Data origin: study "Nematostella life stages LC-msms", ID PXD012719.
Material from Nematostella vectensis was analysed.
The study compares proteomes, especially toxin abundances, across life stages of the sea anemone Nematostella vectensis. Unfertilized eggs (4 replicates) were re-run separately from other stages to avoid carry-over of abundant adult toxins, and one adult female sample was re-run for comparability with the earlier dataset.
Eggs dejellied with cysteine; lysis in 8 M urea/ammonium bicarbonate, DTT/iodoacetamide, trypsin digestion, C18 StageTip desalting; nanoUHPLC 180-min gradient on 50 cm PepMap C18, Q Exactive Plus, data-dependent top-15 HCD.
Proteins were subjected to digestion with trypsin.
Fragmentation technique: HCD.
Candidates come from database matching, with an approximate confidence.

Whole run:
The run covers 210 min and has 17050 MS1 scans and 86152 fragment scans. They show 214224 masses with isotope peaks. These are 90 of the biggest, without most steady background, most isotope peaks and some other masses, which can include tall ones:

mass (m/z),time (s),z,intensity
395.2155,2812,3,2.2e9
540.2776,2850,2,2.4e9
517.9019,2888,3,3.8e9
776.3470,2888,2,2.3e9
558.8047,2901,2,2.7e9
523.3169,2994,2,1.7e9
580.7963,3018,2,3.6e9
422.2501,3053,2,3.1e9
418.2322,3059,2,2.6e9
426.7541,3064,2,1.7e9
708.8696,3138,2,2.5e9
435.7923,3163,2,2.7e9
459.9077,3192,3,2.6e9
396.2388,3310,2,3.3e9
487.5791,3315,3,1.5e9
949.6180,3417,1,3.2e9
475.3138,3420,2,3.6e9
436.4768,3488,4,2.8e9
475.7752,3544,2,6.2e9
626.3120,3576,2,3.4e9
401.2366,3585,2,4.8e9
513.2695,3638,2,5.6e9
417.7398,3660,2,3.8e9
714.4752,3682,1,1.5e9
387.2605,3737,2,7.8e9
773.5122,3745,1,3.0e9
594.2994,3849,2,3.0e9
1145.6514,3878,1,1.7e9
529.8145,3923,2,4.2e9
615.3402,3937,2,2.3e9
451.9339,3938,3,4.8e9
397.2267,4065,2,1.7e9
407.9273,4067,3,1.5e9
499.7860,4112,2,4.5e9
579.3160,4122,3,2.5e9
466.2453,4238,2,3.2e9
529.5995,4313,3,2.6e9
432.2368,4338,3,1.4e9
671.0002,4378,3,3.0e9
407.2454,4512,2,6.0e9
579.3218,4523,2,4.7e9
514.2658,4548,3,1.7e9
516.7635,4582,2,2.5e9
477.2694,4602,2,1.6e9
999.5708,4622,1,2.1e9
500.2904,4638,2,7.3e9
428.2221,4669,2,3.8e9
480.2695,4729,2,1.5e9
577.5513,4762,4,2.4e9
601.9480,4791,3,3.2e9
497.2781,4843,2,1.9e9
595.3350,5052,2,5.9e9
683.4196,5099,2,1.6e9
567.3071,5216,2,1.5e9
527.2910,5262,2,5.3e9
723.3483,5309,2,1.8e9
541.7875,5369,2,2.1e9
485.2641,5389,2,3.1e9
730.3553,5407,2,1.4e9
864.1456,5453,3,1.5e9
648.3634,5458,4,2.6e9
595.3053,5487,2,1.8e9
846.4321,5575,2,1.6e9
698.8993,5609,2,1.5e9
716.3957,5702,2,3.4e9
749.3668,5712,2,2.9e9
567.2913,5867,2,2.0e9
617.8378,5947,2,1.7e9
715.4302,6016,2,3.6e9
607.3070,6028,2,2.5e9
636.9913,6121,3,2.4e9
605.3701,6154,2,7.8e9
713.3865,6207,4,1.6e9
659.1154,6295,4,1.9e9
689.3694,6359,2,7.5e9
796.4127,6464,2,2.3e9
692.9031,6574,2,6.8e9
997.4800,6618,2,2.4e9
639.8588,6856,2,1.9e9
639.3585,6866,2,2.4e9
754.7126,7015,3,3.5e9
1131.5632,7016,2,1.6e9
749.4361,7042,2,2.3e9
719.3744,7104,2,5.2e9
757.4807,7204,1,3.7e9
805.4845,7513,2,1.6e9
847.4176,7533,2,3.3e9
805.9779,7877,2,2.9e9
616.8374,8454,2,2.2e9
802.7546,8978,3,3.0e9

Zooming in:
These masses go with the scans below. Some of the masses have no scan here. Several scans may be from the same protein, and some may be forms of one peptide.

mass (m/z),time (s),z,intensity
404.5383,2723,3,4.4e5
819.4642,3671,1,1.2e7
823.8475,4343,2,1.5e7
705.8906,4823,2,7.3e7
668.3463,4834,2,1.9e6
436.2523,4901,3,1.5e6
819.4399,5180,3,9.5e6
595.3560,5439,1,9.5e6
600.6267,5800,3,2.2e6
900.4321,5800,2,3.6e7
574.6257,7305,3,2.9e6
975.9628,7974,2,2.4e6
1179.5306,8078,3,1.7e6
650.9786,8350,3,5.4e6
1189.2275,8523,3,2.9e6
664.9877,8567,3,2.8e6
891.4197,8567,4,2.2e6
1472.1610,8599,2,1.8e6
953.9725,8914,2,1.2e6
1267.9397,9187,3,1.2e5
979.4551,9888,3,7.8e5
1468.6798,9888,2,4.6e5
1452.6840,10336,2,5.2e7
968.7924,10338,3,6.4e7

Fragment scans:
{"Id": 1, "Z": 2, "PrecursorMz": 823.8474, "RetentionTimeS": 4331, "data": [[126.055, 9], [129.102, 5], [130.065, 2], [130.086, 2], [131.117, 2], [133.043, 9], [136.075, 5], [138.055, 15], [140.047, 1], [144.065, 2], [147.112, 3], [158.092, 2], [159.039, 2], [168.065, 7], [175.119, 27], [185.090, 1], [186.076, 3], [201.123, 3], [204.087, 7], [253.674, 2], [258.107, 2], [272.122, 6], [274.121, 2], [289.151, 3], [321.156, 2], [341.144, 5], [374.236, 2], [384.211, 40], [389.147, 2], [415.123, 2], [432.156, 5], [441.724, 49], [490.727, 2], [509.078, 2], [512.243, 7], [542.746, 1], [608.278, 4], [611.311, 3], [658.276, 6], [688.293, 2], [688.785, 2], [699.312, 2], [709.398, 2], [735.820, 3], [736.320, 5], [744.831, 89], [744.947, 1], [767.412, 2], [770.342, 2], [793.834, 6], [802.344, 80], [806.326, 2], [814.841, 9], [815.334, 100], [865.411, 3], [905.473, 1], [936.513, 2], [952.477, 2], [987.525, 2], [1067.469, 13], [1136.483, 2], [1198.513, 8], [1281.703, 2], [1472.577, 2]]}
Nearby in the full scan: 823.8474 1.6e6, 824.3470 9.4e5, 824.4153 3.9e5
Explained peaks: 133.043 immonium C(cam), 136.075 immonium Y, 158.092 y1-NH3, 159.039 b1, 175.119 y1, 272.122 b2, 274.121 internal-LC[+57.0215], 321.156 y2-NH3, 384.211 y6++, 432.156 b3, 441.724 y7++, 490.727 y8-NH3++, 512.243 y4, 542.746 y9++, 608.278 y10++, 611.311 y5, 688.293 y11++, 735.820 y12-H2O++, 736.320 y12-NH3++, 744.831 y12++, 767.412 y6, 814.841 parent-H2O++, 815.334 parent-NH3++, 865.411 y7-NH3, 1067.469 y9-NH3, 1198.513 y10-NH3, 1472.577 b12
Assignment: [+43.0058]-DLC[+57.0215]MSDDRVSSYR
ID confidence: probable

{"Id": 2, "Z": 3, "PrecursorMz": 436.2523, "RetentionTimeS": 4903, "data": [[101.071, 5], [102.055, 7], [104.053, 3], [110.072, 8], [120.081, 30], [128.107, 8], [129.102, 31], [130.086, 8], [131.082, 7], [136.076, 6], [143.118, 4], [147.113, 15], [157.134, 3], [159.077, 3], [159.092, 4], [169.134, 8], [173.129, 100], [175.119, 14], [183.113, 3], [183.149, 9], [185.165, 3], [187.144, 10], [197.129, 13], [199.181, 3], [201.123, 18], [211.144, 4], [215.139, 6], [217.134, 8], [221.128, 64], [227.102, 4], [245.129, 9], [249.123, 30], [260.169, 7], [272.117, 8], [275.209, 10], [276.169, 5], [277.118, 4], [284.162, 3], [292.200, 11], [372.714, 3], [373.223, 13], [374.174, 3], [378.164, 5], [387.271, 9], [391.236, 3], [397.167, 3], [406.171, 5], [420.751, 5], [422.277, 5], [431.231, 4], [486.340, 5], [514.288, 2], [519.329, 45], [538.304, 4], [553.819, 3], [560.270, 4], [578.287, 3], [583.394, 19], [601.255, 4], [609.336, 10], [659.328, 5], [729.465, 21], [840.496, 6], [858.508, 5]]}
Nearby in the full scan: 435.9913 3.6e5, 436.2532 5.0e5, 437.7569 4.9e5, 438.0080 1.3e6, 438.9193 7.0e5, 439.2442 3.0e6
Explained peaks: 102.055 immonium E, 120.081 immonium F, 129.102 y1-H2O, 130.086 y1-NH3, 147.113 y1, 173.129 a2, 183.113 b2-H2O, 183.149 internal-PI-CO, 187.144 internal-IT-CO, 197.129 internal-IT-H2O, 201.123 b2, 211.144 internal-PI, 215.139 internal-IT, 217.134 internal-PF-CO, 221.128 internal-TF-CO, 227.102 internal-EP, 245.129 internal-PF, 249.123 internal-TF, 260.169 y4++, 275.209 y2, 276.169 internal-FK, 277.118 internal-FE, 284.162 b3-H2O, 373.223 internal-PFK, 374.174 internal-FEP, 378.164 internal-TFE, 420.751 y7-H2O++, 422.277 y3, 431.231 b4-H2O, 519.329 y4, 553.819 y9++, 560.270 b5-H2O, 578.287 b5, 729.465 y6, 840.496 y7-H2O, 858.508 y7
Assignment: SITFEPIPFKK
ID confidence: secure

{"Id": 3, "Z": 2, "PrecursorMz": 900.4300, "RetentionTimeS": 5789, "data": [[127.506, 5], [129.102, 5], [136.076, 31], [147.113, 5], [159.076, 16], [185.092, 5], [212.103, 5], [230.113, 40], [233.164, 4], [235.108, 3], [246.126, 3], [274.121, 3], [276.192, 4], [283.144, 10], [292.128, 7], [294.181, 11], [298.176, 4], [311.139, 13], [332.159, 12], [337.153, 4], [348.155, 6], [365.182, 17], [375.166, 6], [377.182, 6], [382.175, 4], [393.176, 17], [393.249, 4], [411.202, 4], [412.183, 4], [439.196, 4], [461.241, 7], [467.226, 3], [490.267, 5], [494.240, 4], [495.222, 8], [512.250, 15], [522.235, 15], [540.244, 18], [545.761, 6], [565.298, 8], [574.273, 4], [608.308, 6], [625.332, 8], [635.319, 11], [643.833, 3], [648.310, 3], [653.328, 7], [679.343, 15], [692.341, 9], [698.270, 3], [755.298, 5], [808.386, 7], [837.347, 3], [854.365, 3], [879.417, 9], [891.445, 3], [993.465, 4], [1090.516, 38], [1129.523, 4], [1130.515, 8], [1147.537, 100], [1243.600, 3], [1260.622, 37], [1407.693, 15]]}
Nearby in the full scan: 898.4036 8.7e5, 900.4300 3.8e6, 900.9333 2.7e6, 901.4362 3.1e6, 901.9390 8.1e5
Explained peaks: 129.102 y1-H2O, 136.076 immonium Y, 147.113 y1, 159.076 b2, 212.103 b3-H2O, 230.113 b3, 235.108 internal-AY, 283.144 internal-YF-CO, 292.128 internal-GAY, 294.181 y2, 311.139 internal-YF, 365.182 a4, 375.166 b4-H2O, 382.175 internal-AYF, 393.176 b4, 393.249 y3, 412.183 internal-PNAE, 439.196 internal-GAYF, 490.267 y4-H2O, 512.250 a5, 522.235 b5-H2O, 540.244 b5, 545.761 y10++, 565.298 y5, 574.273 y11++, 625.332 a6, 635.319 b6-H2O, 653.328 b6, 679.343 y6, 692.341 b7-H2O, 808.386 y7, 879.417 y8, 993.465 y9, 1090.516 y10, 1129.523 y11-H2O, 1130.515 y11-NH3, 1147.537 y11, 1243.600 y12-NH3, 1260.622 y12, 1407.693 y13
Assignment: TGAYFLGPNAENGN[+0.9840]VFK
ID confidence: probable
Next best: TGAYFLGPNAEN[+0.9840]GNVFK [outside chance]

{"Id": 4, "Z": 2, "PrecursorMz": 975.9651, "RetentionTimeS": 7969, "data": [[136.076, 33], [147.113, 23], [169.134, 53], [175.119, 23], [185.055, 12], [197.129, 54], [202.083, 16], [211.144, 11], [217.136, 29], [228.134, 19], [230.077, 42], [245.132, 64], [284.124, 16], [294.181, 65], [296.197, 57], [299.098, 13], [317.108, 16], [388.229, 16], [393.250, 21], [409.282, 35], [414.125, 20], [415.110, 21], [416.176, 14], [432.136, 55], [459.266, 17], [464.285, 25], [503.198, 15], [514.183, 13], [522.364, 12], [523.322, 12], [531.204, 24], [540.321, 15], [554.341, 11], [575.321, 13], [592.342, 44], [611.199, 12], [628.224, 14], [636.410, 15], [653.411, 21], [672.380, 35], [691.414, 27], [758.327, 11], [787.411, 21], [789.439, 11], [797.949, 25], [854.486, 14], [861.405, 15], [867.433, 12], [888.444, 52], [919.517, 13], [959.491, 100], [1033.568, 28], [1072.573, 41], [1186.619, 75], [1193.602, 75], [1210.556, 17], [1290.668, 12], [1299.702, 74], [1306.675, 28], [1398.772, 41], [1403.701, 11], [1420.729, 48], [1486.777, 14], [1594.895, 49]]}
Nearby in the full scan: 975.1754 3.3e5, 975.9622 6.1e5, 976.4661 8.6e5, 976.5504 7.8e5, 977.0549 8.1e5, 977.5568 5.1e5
Explained peaks: 147.113 y1, 202.083 a2, 230.077 b2, 294.181 y2, 299.098 b3-H2O, 317.108 b3, 393.250 y3, 414.125 b4-H2O, 415.110 b4-NH3, 416.176 internal-SDVN, 432.136 b4, 464.285 y4, 514.183 b5-NH3, 531.204 b5, 575.321 y5-NH3, 592.342 y5, 628.224 b6-NH3, 691.414 y6, 758.327 b7, 919.517 y8, 1033.568 y9, 1193.602 y10, 1306.675 y11, 1403.701 y12-NH3, 1420.729 y12
Assignment: NN[+0.9840]SDVNLC[+57.0215]NDLVQAVFK
ID confidence: probable
Next best: N[+0.9840]NSDVNLC[+57.0215]NDLVQAVFK [outside chance]

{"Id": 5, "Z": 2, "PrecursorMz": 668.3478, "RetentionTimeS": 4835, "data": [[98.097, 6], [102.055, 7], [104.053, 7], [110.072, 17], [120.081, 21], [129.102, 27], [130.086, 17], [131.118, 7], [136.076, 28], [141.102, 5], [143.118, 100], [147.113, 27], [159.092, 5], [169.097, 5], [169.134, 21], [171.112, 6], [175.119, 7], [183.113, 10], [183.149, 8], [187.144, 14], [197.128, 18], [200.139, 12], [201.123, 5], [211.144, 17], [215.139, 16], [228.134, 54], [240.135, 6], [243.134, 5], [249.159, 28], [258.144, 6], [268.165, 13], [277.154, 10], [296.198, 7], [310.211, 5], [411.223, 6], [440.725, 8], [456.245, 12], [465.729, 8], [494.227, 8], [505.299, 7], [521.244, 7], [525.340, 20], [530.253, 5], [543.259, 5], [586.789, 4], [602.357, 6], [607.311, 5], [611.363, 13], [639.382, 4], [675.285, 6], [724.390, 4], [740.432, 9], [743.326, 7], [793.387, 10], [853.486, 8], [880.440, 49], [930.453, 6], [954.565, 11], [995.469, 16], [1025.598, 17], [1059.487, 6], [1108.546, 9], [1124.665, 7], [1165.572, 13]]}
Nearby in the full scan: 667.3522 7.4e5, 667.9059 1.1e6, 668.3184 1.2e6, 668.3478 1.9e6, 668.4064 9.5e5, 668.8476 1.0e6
Explained peaks: 129.102 y1-H2O, 130.086 y1-NH3, 136.076 immonium Y, 143.118 a1, 147.113 y1, 171.112 b1, 200.139 a2, 228.134 b2, 240.135 internal-TGV-H2O, 258.144 internal-TGV, 440.725 y8++, 456.245 b4, 505.299 y5, 880.440 y8, 995.469 y9, 1108.546 y10, 1165.572 y11
Assignment: [+57.0215]-LGLDPYDTTGVK
ID confidence: probable

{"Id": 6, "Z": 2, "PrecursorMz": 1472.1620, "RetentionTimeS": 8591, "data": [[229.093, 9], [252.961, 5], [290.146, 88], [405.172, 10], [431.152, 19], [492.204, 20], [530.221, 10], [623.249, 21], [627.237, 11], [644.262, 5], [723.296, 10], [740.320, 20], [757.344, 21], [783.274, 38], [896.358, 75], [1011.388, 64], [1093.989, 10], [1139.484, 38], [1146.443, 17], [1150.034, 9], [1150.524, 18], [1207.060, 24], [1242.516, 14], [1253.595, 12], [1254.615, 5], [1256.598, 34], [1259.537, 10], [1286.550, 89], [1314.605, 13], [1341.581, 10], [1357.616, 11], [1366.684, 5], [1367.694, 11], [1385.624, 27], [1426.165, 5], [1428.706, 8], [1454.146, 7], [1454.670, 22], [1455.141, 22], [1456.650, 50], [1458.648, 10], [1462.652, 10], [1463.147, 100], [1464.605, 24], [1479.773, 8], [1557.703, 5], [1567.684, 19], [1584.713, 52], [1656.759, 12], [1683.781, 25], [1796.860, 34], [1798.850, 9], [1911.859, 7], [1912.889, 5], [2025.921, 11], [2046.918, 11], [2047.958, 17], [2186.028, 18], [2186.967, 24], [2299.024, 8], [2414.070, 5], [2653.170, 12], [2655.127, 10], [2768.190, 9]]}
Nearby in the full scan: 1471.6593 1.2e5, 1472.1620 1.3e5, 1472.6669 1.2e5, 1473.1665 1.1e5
Explained peaks: 229.093 b2, 290.146 y2, 405.172 y3, 431.152 b4, 492.204 y4, 530.221 b5, 623.249 y5, 627.237 b6-NH3, 644.262 b6, 740.320 b7-NH3, 757.344 b7, 783.274 y6, 896.358 y7, 1011.388 y8, 1139.484 y9, 1146.443 b10, 1150.034 y19++, 1207.060 y20++, 1242.516 b11-NH3, 1256.598 y21++, 1259.537 b11, 1286.550 y10, 1341.581 b12-NH3, 1357.616 y23++, 1385.624 y11, 1456.650 y12, 1462.652 parent-H2O++, 1463.147 parent-NH3++, 1557.703 b14, 1567.684 y13-NH3, 1584.713 y13, 1656.759 b15, 1683.781 y14, 1796.860 y15, 2025.921 y17, 2299.024 y19, 2653.170 b23, 2768.190 b24
Assignment: NNSDVNLC[+57.0215]NDLVQAVFKDLC[+57.0215]MSDDR at M+1
ID confidence: secure

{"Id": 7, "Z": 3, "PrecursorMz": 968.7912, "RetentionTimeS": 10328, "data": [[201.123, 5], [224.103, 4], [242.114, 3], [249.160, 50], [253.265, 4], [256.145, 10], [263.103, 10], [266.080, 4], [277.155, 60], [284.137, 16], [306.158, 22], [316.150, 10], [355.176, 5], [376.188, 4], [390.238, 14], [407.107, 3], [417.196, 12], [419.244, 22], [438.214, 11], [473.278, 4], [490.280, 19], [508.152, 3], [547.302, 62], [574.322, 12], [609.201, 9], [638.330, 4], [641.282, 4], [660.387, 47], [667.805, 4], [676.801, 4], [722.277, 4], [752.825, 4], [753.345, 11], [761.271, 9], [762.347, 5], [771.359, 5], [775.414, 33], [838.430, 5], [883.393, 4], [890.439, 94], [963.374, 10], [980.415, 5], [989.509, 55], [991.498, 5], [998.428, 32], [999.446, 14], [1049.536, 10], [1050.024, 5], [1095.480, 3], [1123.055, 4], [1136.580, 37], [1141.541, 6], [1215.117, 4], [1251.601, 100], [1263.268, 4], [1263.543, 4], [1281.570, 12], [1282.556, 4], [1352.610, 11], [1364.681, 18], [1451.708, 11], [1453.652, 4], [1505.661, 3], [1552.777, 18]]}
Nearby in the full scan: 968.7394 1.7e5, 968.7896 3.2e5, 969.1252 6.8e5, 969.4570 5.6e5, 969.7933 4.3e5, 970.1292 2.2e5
Explained peaks: 201.123 internal-SI, 249.160 a2, 256.145 internal-PW-CO, 263.103 internal-DF, 277.155 b2, 284.137 internal-PW, 306.158 y2, 316.150 internal-SID, 355.176 internal-PWA, 376.188 internal-IDF, 390.238 b3, 407.107 internal-C[+57.0215]MD, 417.196 internal-TSID, 419.244 y3, 473.278 b4-H2O, 490.280 y4, 508.152 internal-TC[+57.0215]MD, 547.302 y5, 574.322 b5-H2O, 660.387 y6, 775.414 y7, 883.393 b7, 890.439 y8, 980.415 b8-H2O, 989.509 y9, 998.428 b8, 1095.480 b9, 1136.580 y10, 1251.601 y11, 1263.543 b10-H2O, 1281.570 b10, 1352.610 b11, 1364.681 y12, 1451.708 y13, 1453.652 b12, 1552.777 y14
Assignment: YIITTC[+57.0215]MDPWATSIDFVDDLGAIMR
ID confidence: secure

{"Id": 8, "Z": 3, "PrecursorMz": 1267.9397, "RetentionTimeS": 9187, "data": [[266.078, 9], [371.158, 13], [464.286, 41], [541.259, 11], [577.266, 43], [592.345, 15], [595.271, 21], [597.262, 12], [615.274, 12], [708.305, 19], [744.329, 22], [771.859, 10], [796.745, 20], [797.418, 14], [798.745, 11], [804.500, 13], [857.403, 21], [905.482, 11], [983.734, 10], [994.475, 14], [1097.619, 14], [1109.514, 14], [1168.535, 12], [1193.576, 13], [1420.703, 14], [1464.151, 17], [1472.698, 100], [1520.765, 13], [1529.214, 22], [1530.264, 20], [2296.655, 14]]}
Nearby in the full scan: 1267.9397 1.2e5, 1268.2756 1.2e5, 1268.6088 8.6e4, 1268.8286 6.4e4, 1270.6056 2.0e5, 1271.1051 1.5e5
Explained peaks: 371.158 internal-GPDT, 464.286 y4, 592.345 y5, 595.271 b6-H2O, 744.329 b7, 804.500 y7, 857.403 b8, 1193.576 y10, 1420.703 y12, 1472.698 y25++, 1529.214 y26++
Assignment: EIGPDTMIPC[+57.0215]FSFNLKN[+0.9840]NSDVNLC[+57.0215]NDLVQAVFK at M+1
ID confidence: outside chance
Next best: EIGPDTMIPC[+57.0215]FSFNLKNN[+0.9840]SDVNLC[+57.0215]NDLVQAVFK at M+1 [outside chance]; EIGPDTMIPC[+57.0215]FSFN[+0.9840]LKNNSDVNLC[+57.0215]NDLVQAVFK at M+1 [outside chance]; EIGPDTMIPC[+57.0215]FSFNLKNNSDVN[+0.9840]LC[+57.0215]NDLVQAVFK at M+1 [outside chance]

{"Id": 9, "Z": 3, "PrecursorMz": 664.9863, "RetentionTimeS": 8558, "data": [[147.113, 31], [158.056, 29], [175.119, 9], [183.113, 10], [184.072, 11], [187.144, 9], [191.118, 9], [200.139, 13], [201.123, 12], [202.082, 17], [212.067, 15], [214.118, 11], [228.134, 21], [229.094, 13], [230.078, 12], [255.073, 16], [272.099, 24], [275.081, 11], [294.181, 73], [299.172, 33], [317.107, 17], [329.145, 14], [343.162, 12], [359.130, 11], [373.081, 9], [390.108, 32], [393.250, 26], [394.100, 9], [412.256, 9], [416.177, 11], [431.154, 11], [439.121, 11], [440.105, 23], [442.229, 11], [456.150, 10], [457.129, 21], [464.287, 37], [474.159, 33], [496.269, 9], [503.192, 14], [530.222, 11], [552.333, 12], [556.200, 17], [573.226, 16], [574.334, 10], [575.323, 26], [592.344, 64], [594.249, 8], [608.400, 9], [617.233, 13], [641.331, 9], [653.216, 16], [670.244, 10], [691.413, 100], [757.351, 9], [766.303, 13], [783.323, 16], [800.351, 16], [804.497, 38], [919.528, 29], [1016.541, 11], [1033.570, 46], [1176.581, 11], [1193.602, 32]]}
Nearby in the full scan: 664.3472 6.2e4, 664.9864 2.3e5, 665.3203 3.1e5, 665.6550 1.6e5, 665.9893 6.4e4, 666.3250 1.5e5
Against scan 4, this peptide measures about 42.02 Da heavier. The peaks in common include scan 4's y2, y3, y4, y5, y6, y8, y9 and y10. Moved by the same mass: scan 4's b2 to 272.099, b3 to 359.130, b4 to 474.159, b5 to 573.226, b7 to 800.351.
Explained peaks: 147.113 y1, 158.056 b1, 184.072 internal-NS-H2O, 200.139 internal-NL-CO, 202.082 internal-NS, 214.118 internal-VN, 228.134 internal-NL, 230.078 internal-ND, 255.073 b2-NH3, 272.099 b2, 275.081 internal-C[+57.0215]N, 294.181 y2, 299.172 internal-VQA, 317.107 internal-NSD, 329.145 internal-DVN, 343.162 internal-NDL, 359.130 b3, 390.108 internal-C[+57.0215]ND, 393.250 y3, 412.256 internal-LVQA, 416.177 internal-NSDV, 442.229 internal-DVNL, 456.150 b4-H2O, 457.129 b4-NH3, 464.287 y4, 474.159 b4, 503.192 internal-LC[+57.0215]ND, 556.200 b5-NH3, 573.226 b5, 575.323 y5-NH3, 592.344 y5, 670.244 b6-NH3, 691.413 y6, 783.323 b7-NH3, 800.351 b7, 804.497 y7, 919.528 y8, 1016.541 y9-NH3, 1033.570 y9, 1176.581 y10-NH3, 1193.602 y10
Assignment: [+43.0058]-NNSDVNLC[+57.0215]NDLVQAVFK
ID confidence: favoured

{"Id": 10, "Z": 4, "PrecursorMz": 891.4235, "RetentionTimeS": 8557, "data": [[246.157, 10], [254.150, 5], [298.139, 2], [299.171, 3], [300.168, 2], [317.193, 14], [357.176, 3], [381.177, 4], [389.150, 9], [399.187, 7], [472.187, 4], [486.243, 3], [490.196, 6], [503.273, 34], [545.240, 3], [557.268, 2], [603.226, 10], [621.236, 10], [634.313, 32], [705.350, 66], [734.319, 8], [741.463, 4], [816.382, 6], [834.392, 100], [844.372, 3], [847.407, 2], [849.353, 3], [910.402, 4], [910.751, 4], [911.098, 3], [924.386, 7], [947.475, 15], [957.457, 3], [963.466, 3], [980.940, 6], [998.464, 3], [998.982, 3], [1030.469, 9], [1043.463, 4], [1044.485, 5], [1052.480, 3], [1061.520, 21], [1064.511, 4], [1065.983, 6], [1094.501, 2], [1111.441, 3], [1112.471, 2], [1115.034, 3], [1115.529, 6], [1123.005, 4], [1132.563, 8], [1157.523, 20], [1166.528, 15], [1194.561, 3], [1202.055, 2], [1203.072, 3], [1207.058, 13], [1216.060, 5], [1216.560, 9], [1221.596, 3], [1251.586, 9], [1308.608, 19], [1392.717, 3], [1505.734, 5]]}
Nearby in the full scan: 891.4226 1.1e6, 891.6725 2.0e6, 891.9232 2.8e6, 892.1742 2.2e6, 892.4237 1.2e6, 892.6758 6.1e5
Explained peaks: 246.157 y2, 299.171 internal-ANI, 300.168 y3-NH3, 317.193 y3, 357.176 internal-NIE, 389.150 b3, 472.187 b4-H2O, 486.243 y4-NH3, 490.196 b4, 503.273 y4, 634.313 y5, 705.350 y6, 816.382 y7-H2O, 834.392 y7, 947.475 y8, 1044.485 y9-NH3, 1061.520 y9, 1115.529 y10-NH3, 1132.563 y10, 1157.523 b22-H2O++, 1166.528 b22++, 1207.058 b23-H2O++, 1216.060 b23++, 1216.560 b23++ 13C, 1251.586 b24++, 1308.608 b25++
Assignment: DLC[+57.0215]TTIDFDPDKAM[+15.9949]GHIVAGGTVANIEAMWAAR
ID confidence: probable

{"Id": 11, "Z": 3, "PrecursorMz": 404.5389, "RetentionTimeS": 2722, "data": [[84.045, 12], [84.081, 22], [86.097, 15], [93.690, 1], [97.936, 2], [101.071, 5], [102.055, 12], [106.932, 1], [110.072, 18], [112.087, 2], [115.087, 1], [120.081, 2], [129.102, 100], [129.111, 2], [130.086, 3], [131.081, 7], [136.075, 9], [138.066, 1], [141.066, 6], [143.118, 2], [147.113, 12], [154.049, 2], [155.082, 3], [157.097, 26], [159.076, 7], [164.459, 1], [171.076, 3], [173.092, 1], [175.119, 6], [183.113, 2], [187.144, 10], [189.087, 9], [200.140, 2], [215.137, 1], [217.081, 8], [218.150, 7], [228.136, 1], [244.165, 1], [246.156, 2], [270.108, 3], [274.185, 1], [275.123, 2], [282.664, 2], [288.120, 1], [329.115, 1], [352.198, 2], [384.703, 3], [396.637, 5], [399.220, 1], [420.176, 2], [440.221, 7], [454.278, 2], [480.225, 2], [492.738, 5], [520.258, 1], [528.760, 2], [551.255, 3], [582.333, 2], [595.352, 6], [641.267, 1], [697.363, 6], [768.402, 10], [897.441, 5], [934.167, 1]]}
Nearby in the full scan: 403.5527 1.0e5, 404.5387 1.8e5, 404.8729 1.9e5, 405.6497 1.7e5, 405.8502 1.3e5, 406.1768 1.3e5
Explained peaks: 84.045 immonium E-H2O, 84.081 immonium K-NH3, 101.071 immonium Q, 102.055 immonium E, 110.072 immonium H, 129.102 a2, 130.086 y1-NH3, 131.081 internal-AS-CO, 141.066 internal-AS-H2O, 147.113 y1, 157.097 b2, 159.076 internal-AS, 189.087 internal-SE-CO, 200.140 a3, 217.081 internal-SE, 218.150 y2, 228.136 b3, 270.108 internal-ASE-H2O, 288.120 internal-ASE, 384.703 y7++, 440.221 y8-H2O++, 454.278 y4, 492.738 y9++, 582.333 y5, 697.363 y6, 768.402 y7, 897.441 y8
Assignment: GVASEADQHVAK
ID confidence: secure

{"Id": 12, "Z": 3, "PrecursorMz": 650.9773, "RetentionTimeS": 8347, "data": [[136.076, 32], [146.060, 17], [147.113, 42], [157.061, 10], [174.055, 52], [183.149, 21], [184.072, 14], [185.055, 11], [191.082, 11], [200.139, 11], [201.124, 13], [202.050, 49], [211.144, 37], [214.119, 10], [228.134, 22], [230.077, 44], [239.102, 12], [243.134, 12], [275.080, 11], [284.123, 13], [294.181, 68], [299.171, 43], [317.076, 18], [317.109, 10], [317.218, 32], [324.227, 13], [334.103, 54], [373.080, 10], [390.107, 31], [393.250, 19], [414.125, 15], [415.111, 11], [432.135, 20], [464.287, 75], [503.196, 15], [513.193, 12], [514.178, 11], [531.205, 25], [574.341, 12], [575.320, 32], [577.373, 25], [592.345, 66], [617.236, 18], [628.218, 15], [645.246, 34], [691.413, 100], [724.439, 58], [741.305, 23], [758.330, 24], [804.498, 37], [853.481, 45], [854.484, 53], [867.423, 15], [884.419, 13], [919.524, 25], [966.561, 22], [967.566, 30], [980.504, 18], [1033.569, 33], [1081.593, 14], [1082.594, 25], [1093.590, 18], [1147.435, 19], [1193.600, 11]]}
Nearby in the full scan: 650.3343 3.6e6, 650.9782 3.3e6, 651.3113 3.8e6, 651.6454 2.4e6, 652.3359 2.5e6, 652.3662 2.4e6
The same neutral mass as scan 4, in a different charge state, but 6 min later. A modification may sit on another residue here, which would move the fragments between the two sites. The peaks in common include that scan's y2, y3, y4, y5, y6, y8, y9 and y10.
Explained peaks: 147.113 y1, 200.139 internal-NL-CO, 214.119 internal-VN, 228.134 internal-NL, 230.077 b2, 275.080 internal-C[+57.0215]N, 294.181 y2, 299.171 internal-VQA, 317.109 b3, 390.107 internal-C[+57.0215]ND, 393.250 y3, 414.125 b4-H2O, 415.111 b4-NH3, 432.135 b4, 464.287 y4, 503.196 internal-LC[+57.0215]ND, 513.193 b5-H2O, 514.178 b5-NH3, 531.205 b5, 575.320 y5-NH3, 592.345 y5, 628.218 b6-NH3, 645.246 b6, 691.413 y6, 741.305 b7-NH3, 758.330 b7, 804.498 y7, 919.524 y8, 1033.569 y9, 1147.435 b10, 1193.600 y10
Assignment: N[+0.9840]NSDVNLC[+57.0215]NDLVQAVFK
ID confidence: uncertain
Next best: NN[+0.9840]SDVNLC[+57.0215]NDLVQAVFK [uncertain]

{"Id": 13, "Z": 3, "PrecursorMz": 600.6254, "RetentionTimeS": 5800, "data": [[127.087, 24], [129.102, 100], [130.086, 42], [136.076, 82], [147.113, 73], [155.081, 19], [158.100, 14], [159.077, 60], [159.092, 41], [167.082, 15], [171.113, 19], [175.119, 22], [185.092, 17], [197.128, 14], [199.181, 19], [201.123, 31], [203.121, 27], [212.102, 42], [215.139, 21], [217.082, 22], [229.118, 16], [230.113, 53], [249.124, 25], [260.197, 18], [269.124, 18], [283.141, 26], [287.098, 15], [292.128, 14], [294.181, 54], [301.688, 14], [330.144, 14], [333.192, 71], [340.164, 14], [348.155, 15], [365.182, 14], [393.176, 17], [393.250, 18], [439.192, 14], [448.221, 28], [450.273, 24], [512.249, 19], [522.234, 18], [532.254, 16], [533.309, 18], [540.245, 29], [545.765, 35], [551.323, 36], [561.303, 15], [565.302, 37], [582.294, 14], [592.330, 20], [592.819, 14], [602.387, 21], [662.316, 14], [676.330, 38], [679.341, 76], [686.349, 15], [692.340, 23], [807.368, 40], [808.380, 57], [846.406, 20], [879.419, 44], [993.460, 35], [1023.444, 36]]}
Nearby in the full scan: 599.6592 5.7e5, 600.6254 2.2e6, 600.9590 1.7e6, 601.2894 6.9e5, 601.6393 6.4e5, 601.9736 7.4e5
Same neutral mass as scan 3, in a different charge state and at about the same time. Recurring here: that scan's y2, y3, y5, y6, y7, y8, y9 and y10++.
Explained peaks: 127.087 internal-GP-CO, 129.102 y1-H2O, 130.086 y1-NH3, 136.076 immonium Y, 147.113 y1, 155.081 internal-GP, 159.077 b2, 171.113 internal-LG, 197.128 y3++, 212.102 b3-H2O, 230.113 b3, 269.124 internal-GPN, 283.141 internal-PNA, 287.098 internal-NGN[+0.9840], 292.128 internal-GAY, 294.181 y2, 340.164 internal-GPNA, 365.182 a4, 393.176 b4, 393.250 y3, 512.249 a5, 522.234 b5-H2O, 540.245 b5, 545.765 y10++, 565.302 y5, 662.316 y6-NH3, 679.341 y6, 692.340 b7-H2O, 808.380 y7, 879.419 y8, 993.460 y9
Assignment: TGAYFLGPNAENGN[+0.9840]VFK
ID confidence: probable

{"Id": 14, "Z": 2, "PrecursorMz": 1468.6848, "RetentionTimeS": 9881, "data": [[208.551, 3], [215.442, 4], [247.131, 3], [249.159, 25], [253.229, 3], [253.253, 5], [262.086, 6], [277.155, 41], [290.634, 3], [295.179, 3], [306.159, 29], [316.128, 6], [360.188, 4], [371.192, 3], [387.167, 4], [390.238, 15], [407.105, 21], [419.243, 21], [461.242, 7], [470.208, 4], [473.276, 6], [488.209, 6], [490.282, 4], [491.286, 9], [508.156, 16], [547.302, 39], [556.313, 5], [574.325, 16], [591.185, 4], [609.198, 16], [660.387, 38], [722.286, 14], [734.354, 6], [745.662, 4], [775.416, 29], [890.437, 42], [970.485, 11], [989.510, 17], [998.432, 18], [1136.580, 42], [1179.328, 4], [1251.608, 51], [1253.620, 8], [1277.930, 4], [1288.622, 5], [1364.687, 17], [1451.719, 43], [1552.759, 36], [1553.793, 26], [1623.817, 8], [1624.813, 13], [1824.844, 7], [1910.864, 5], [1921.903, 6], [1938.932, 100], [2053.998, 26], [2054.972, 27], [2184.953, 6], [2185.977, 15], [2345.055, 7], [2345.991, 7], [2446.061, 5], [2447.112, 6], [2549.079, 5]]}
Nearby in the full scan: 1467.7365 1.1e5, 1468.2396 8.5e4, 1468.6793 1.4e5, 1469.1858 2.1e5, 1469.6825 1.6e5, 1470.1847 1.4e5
Against scan 7, this peptide measures about 32.00 Da heavier. Shared peaks include scan 7's y7, y8, y9, y10, y11, y12, y13 and y14.
Explained peaks: 249.159 a2, 262.086 internal-TC[+57.0215], 277.155 b2, 306.159 y2, 316.128 internal-PW[+31.9898], 387.167 internal-PW[+31.9898]A, 390.238 b3, 407.105 internal-C[+57.0215]MD, 419.243 y3, 473.276 b4-H2O, 490.282 y4, 491.286 b4, 508.156 internal-TC[+57.0215]MD, 547.302 y5, 574.325 b5-H2O, 660.387 y6, 734.354 b6-H2O, 775.416 y7, 890.437 y8, 989.510 y9, 998.432 b8, 1136.580 y10, 1251.608 y11, 1364.687 y12, 1451.719 y13, 1552.759 y14, 1623.817 y15, 1624.813 y15 13C, 1824.844 y16-NH3, 1921.903 y17-NH3, 1938.932 y17, 2345.055 y20, 2446.061 y21, 2447.112 b21
Assignment: YIITTC[+57.0215]MDPW[+31.9898]ATSIDFVDDLGAIMR
ID confidence: probable

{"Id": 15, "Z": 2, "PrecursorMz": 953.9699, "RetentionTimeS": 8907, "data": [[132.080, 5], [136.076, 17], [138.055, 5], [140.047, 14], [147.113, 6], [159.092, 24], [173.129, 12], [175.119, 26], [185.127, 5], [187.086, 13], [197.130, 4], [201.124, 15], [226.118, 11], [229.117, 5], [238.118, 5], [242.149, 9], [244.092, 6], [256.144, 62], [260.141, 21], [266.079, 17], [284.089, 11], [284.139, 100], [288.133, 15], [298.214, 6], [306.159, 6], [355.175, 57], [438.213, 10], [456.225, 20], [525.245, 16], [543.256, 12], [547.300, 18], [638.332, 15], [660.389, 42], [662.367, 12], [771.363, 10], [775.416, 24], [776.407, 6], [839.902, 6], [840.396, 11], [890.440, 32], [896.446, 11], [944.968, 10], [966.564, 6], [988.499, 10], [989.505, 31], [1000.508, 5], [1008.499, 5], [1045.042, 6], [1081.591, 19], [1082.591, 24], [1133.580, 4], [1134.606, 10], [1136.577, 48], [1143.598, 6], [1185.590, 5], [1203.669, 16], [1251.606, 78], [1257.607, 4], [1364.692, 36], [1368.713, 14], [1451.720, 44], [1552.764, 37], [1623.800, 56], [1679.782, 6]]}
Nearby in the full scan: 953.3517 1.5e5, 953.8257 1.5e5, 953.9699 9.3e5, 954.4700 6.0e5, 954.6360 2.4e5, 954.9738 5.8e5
Compared with scan 7, the neutral mass is about 997.43 Da lighter. The peaks in common include that scan's y7, y8, y9, y10, y11, y12, y13 and y14. Shifted by that mass: that scan's b10 to 284.139 (b2 here), b11 to 355.175 (b3 here), b12 to 456.225 (b4 here).
Explained peaks: 159.092 immonium W, 173.129 internal-SI-CO, 175.119 y1, 185.127 internal-AI, 201.124 internal-SI, 229.117 internal-ID, 242.149 internal-LGA, 256.144 a2, 284.139 b2, 306.159 y2, 355.175 b3, 438.213 b4-H2O, 456.225 b4, 525.245 b5-H2O, 543.256 b5, 547.300 y5, 638.332 b6-H2O, 660.389 y6, 771.363 b7, 775.416 y7, 890.440 y8, 896.446 y16-H2O++, 944.968 parent-H2O++, 989.505 y9, 1136.577 y10, 1251.606 y11, 1364.692 y12, 1451.720 y13, 1552.764 y14, 1623.800 y15
Assignment: PWATSIDFVDDLGAIMR
ID confidence: secure

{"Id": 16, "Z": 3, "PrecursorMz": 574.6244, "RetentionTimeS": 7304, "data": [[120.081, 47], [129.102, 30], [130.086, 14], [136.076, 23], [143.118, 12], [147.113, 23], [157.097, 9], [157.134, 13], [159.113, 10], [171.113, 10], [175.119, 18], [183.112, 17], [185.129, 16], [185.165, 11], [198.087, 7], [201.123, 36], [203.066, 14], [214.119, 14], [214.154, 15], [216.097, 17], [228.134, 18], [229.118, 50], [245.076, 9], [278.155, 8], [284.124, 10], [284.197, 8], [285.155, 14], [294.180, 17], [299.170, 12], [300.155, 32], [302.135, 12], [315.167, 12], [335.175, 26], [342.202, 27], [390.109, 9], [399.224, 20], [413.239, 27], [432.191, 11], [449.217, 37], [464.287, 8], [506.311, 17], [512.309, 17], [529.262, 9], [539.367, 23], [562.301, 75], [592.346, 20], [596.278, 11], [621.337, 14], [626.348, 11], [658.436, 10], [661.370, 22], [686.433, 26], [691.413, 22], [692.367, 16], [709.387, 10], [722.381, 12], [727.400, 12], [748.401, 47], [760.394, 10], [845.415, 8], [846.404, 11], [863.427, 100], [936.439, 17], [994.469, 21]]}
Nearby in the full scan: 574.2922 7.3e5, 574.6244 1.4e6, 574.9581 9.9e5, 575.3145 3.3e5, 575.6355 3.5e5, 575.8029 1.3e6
Relative to scan 4, this peptide measures about 229.06 Da lighter. Recurring here: that scan's y1, y2, y4, y5 and y6. Moved by the same mass: scan 4's b4 to 203.066 (b2 here), b5 to 302.135 (b3 here), b7 to 529.262 (b5 here).
Explained peaks: 120.081 immonium F, 129.102 y1-H2O, 130.086 y1-NH3, 147.113 y1, 203.066 b2, 284.124 b3-H2O, 294.180 y2, 302.135 b3, 464.287 y4, 529.262 b5, 592.346 y5, 691.413 y6, 760.394 y13++
Assignment: SDVNLC[+57.0215]NDLVQAVFK
ID confidence: secure

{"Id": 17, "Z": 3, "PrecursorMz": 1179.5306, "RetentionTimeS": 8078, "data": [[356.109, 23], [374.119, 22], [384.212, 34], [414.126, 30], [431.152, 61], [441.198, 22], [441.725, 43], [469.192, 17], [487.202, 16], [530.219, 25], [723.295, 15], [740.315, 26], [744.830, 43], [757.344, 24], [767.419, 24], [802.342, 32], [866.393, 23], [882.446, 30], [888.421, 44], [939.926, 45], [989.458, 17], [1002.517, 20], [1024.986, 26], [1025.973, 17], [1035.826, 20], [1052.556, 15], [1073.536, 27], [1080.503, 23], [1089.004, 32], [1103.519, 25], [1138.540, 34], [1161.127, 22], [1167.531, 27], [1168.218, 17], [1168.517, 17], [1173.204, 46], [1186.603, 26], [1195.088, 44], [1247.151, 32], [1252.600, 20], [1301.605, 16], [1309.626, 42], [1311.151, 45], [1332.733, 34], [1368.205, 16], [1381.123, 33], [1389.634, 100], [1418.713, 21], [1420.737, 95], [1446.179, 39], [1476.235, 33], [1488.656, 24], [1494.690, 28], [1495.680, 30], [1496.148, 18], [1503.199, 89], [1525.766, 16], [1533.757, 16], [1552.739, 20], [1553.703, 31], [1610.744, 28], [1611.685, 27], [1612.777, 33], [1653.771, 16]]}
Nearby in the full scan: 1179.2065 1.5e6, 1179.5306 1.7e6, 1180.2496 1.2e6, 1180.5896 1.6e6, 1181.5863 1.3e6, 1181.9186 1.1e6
Explained peaks: 384.212 y6++, 414.126 b4-NH3, 431.152 b4, 441.725 y7++, 530.219 b5, 740.315 b7-NH3, 744.830 y12++, 757.344 b7, 767.419 y6, 802.342 y13++, 866.393 y14++, 882.446 y7, 939.926 y15++, 989.458 y16++, 1024.986 y17++, 1089.004 y18++, 1138.540 y19++, 1173.204 parent-NH3+++, 1195.088 y20++, 1252.600 y21++, 1309.626 y22++, 1381.123 y23-NH3++, 1389.634 y23++, 1446.179 y24++, 1488.656 y12, 1494.690 y25-NH3++, 1503.199 y25++, 1552.739 y26++, 1653.771 y28++
Assignment: NNSDVNLC[+57.0215]NDLVQAVFKDLC[+57.0215]MSDDRVSSYR at M+2
ID confidence: probable

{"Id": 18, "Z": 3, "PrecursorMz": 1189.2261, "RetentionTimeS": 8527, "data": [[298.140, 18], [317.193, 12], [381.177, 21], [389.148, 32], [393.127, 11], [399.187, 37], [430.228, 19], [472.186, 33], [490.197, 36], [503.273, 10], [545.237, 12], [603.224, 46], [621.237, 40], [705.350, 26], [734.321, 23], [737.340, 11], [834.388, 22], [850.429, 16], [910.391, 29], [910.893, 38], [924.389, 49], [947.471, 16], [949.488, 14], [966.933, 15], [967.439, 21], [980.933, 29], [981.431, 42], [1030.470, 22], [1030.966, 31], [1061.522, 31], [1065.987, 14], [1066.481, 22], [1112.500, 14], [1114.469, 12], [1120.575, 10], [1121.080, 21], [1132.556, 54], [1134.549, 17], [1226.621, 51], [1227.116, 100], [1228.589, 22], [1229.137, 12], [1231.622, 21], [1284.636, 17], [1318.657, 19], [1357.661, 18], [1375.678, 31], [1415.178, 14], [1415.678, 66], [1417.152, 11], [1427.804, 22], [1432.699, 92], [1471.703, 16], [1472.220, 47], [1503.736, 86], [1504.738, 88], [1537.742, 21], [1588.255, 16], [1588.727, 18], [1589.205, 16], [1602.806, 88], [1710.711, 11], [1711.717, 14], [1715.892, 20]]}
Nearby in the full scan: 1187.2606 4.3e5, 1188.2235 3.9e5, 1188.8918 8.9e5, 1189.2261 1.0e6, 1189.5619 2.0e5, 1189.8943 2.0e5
Explained peaks: 317.193 y3, 389.148 b3, 472.186 b4-H2O, 490.197 b4, 503.273 y4, 705.350 y6, 834.388 y7, 947.471 y8, 1061.522 y9, 1132.556 y10, 1231.622 y11
Assignment: DLC[+57.0215]TTIDFDPDKAM[+15.9949]GHIVAGGTVANIEAMWAAR at M+3
ID confidence: probable

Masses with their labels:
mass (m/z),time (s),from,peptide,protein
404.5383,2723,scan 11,GVASEADQHVAK,HTH OST-type domain-containing protein (A7T0C0)
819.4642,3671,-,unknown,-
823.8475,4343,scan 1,[+43.0058]-DLC[+57.0215]MSDDRVSSYR,Uncharacterized protein (A7S7J3)
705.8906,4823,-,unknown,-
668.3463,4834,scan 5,[+57.0215]-LGLDPYDTTGVK,Uncharacterized protein (A7S7J3)
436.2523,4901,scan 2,SITFEPIPFKK,HTH OST-type domain-containing protein (A7T0C0)
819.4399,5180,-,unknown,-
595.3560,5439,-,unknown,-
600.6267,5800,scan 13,TGAYFLGPNAENGN[+0.9840]VFK,Uncharacterized protein (A7S7J3)
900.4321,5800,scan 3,TGAYFLGPNAENGN[+0.9840]VFK (site uncertain),Uncharacterized protein (A7S7J3)
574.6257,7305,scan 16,SDVNLC[+57.0215]NDLVQAVFK,Uncharacterized protein (A7S7J3)
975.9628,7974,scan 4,NN[+0.9840]SDVNLC[+57.0215]NDLVQAVFK (site uncertain),Uncharacterized protein (A7S7J3)
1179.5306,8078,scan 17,NNSDVNLC[+57.0215]NDLVQAVFKDLC[+57.0215]MSDDRVSSYR at M+2,Uncharacterized protein (A7S7J3)
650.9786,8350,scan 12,N[+0.9840]NSDVNLC[+57.0215]NDLVQAVFK (site uncertain),Uncharacterized protein (A7S7J3)
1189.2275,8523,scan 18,DLC[+57.0215]TTIDFDPDKAM[+15.9949]GHIVAGGTVANIEAMWAAR at M+3,Uncharacterized protein (A7S7J3)
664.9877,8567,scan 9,[+43.0058]-NNSDVNLC[+57.0215]NDLVQAVFK (uncertain),"Uncharacterized protein (A7S7J3), if the peptide is right"
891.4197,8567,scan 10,DLC[+57.0215]TTIDFDPDKAM[+15.9949]GHIVAGGTVANIEAMWAAR,Uncharacterized protein (A7S7J3)
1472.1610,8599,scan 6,NNSDVNLC[+57.0215]NDLVQAVFKDLC[+57.0215]MSDDR at M+1,Uncharacterized protein (A7S7J3)
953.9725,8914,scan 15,PWATSIDFVDDLGAIMR,Uncharacterized protein (A7S7J3)
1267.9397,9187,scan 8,EIGPDTMIPC[+57.0215]FSFNLKN[+0.9840]NSDVNLC[+57.0215]NDLVQAVFK at M+1 (only a guess),"Uncharacterized protein (A7S7J3), if the peptide is right"
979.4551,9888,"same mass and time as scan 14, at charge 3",YIITTC[+57.0215]MDPW[+31.9898]ATSIDFVDDLGAIMR,Uncharacterized protein (A7S7J3)
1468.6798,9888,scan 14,YIITTC[+57.0215]MDPW[+31.9898]ATSIDFVDDLGAIMR,Uncharacterized protein (A7S7J3)
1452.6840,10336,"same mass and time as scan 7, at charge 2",YIITTC[+57.0215]MDPWATSIDFVDDLGAIMR,Uncharacterized protein (A7S7J3)
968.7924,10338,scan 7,YIITTC[+57.0215]MDPWATSIDFVDDLGAIMR,Uncharacterized protein (A7S7J3)

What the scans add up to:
- Scans 1, 3, 4, 5, 6, 7, 10, 12, 13, 14, 15, 16, 17 and 18: 10 peptides of Uncharacterized protein (NEMVEDRAFT_v1g208016, A7S7J3). These scans cover residues 24-40, 149-181, 590-619 and 645-681 of its 696 residues. Scans 8 and 9 may belong here too.
- Scans 2 and 11: 2 peptides of HTH OST-type domain-containing protein (NEMVEDRAFT_v1g175950, A7T0C0). These scans cover residues 34-44 and 75-86 of its 279 residues.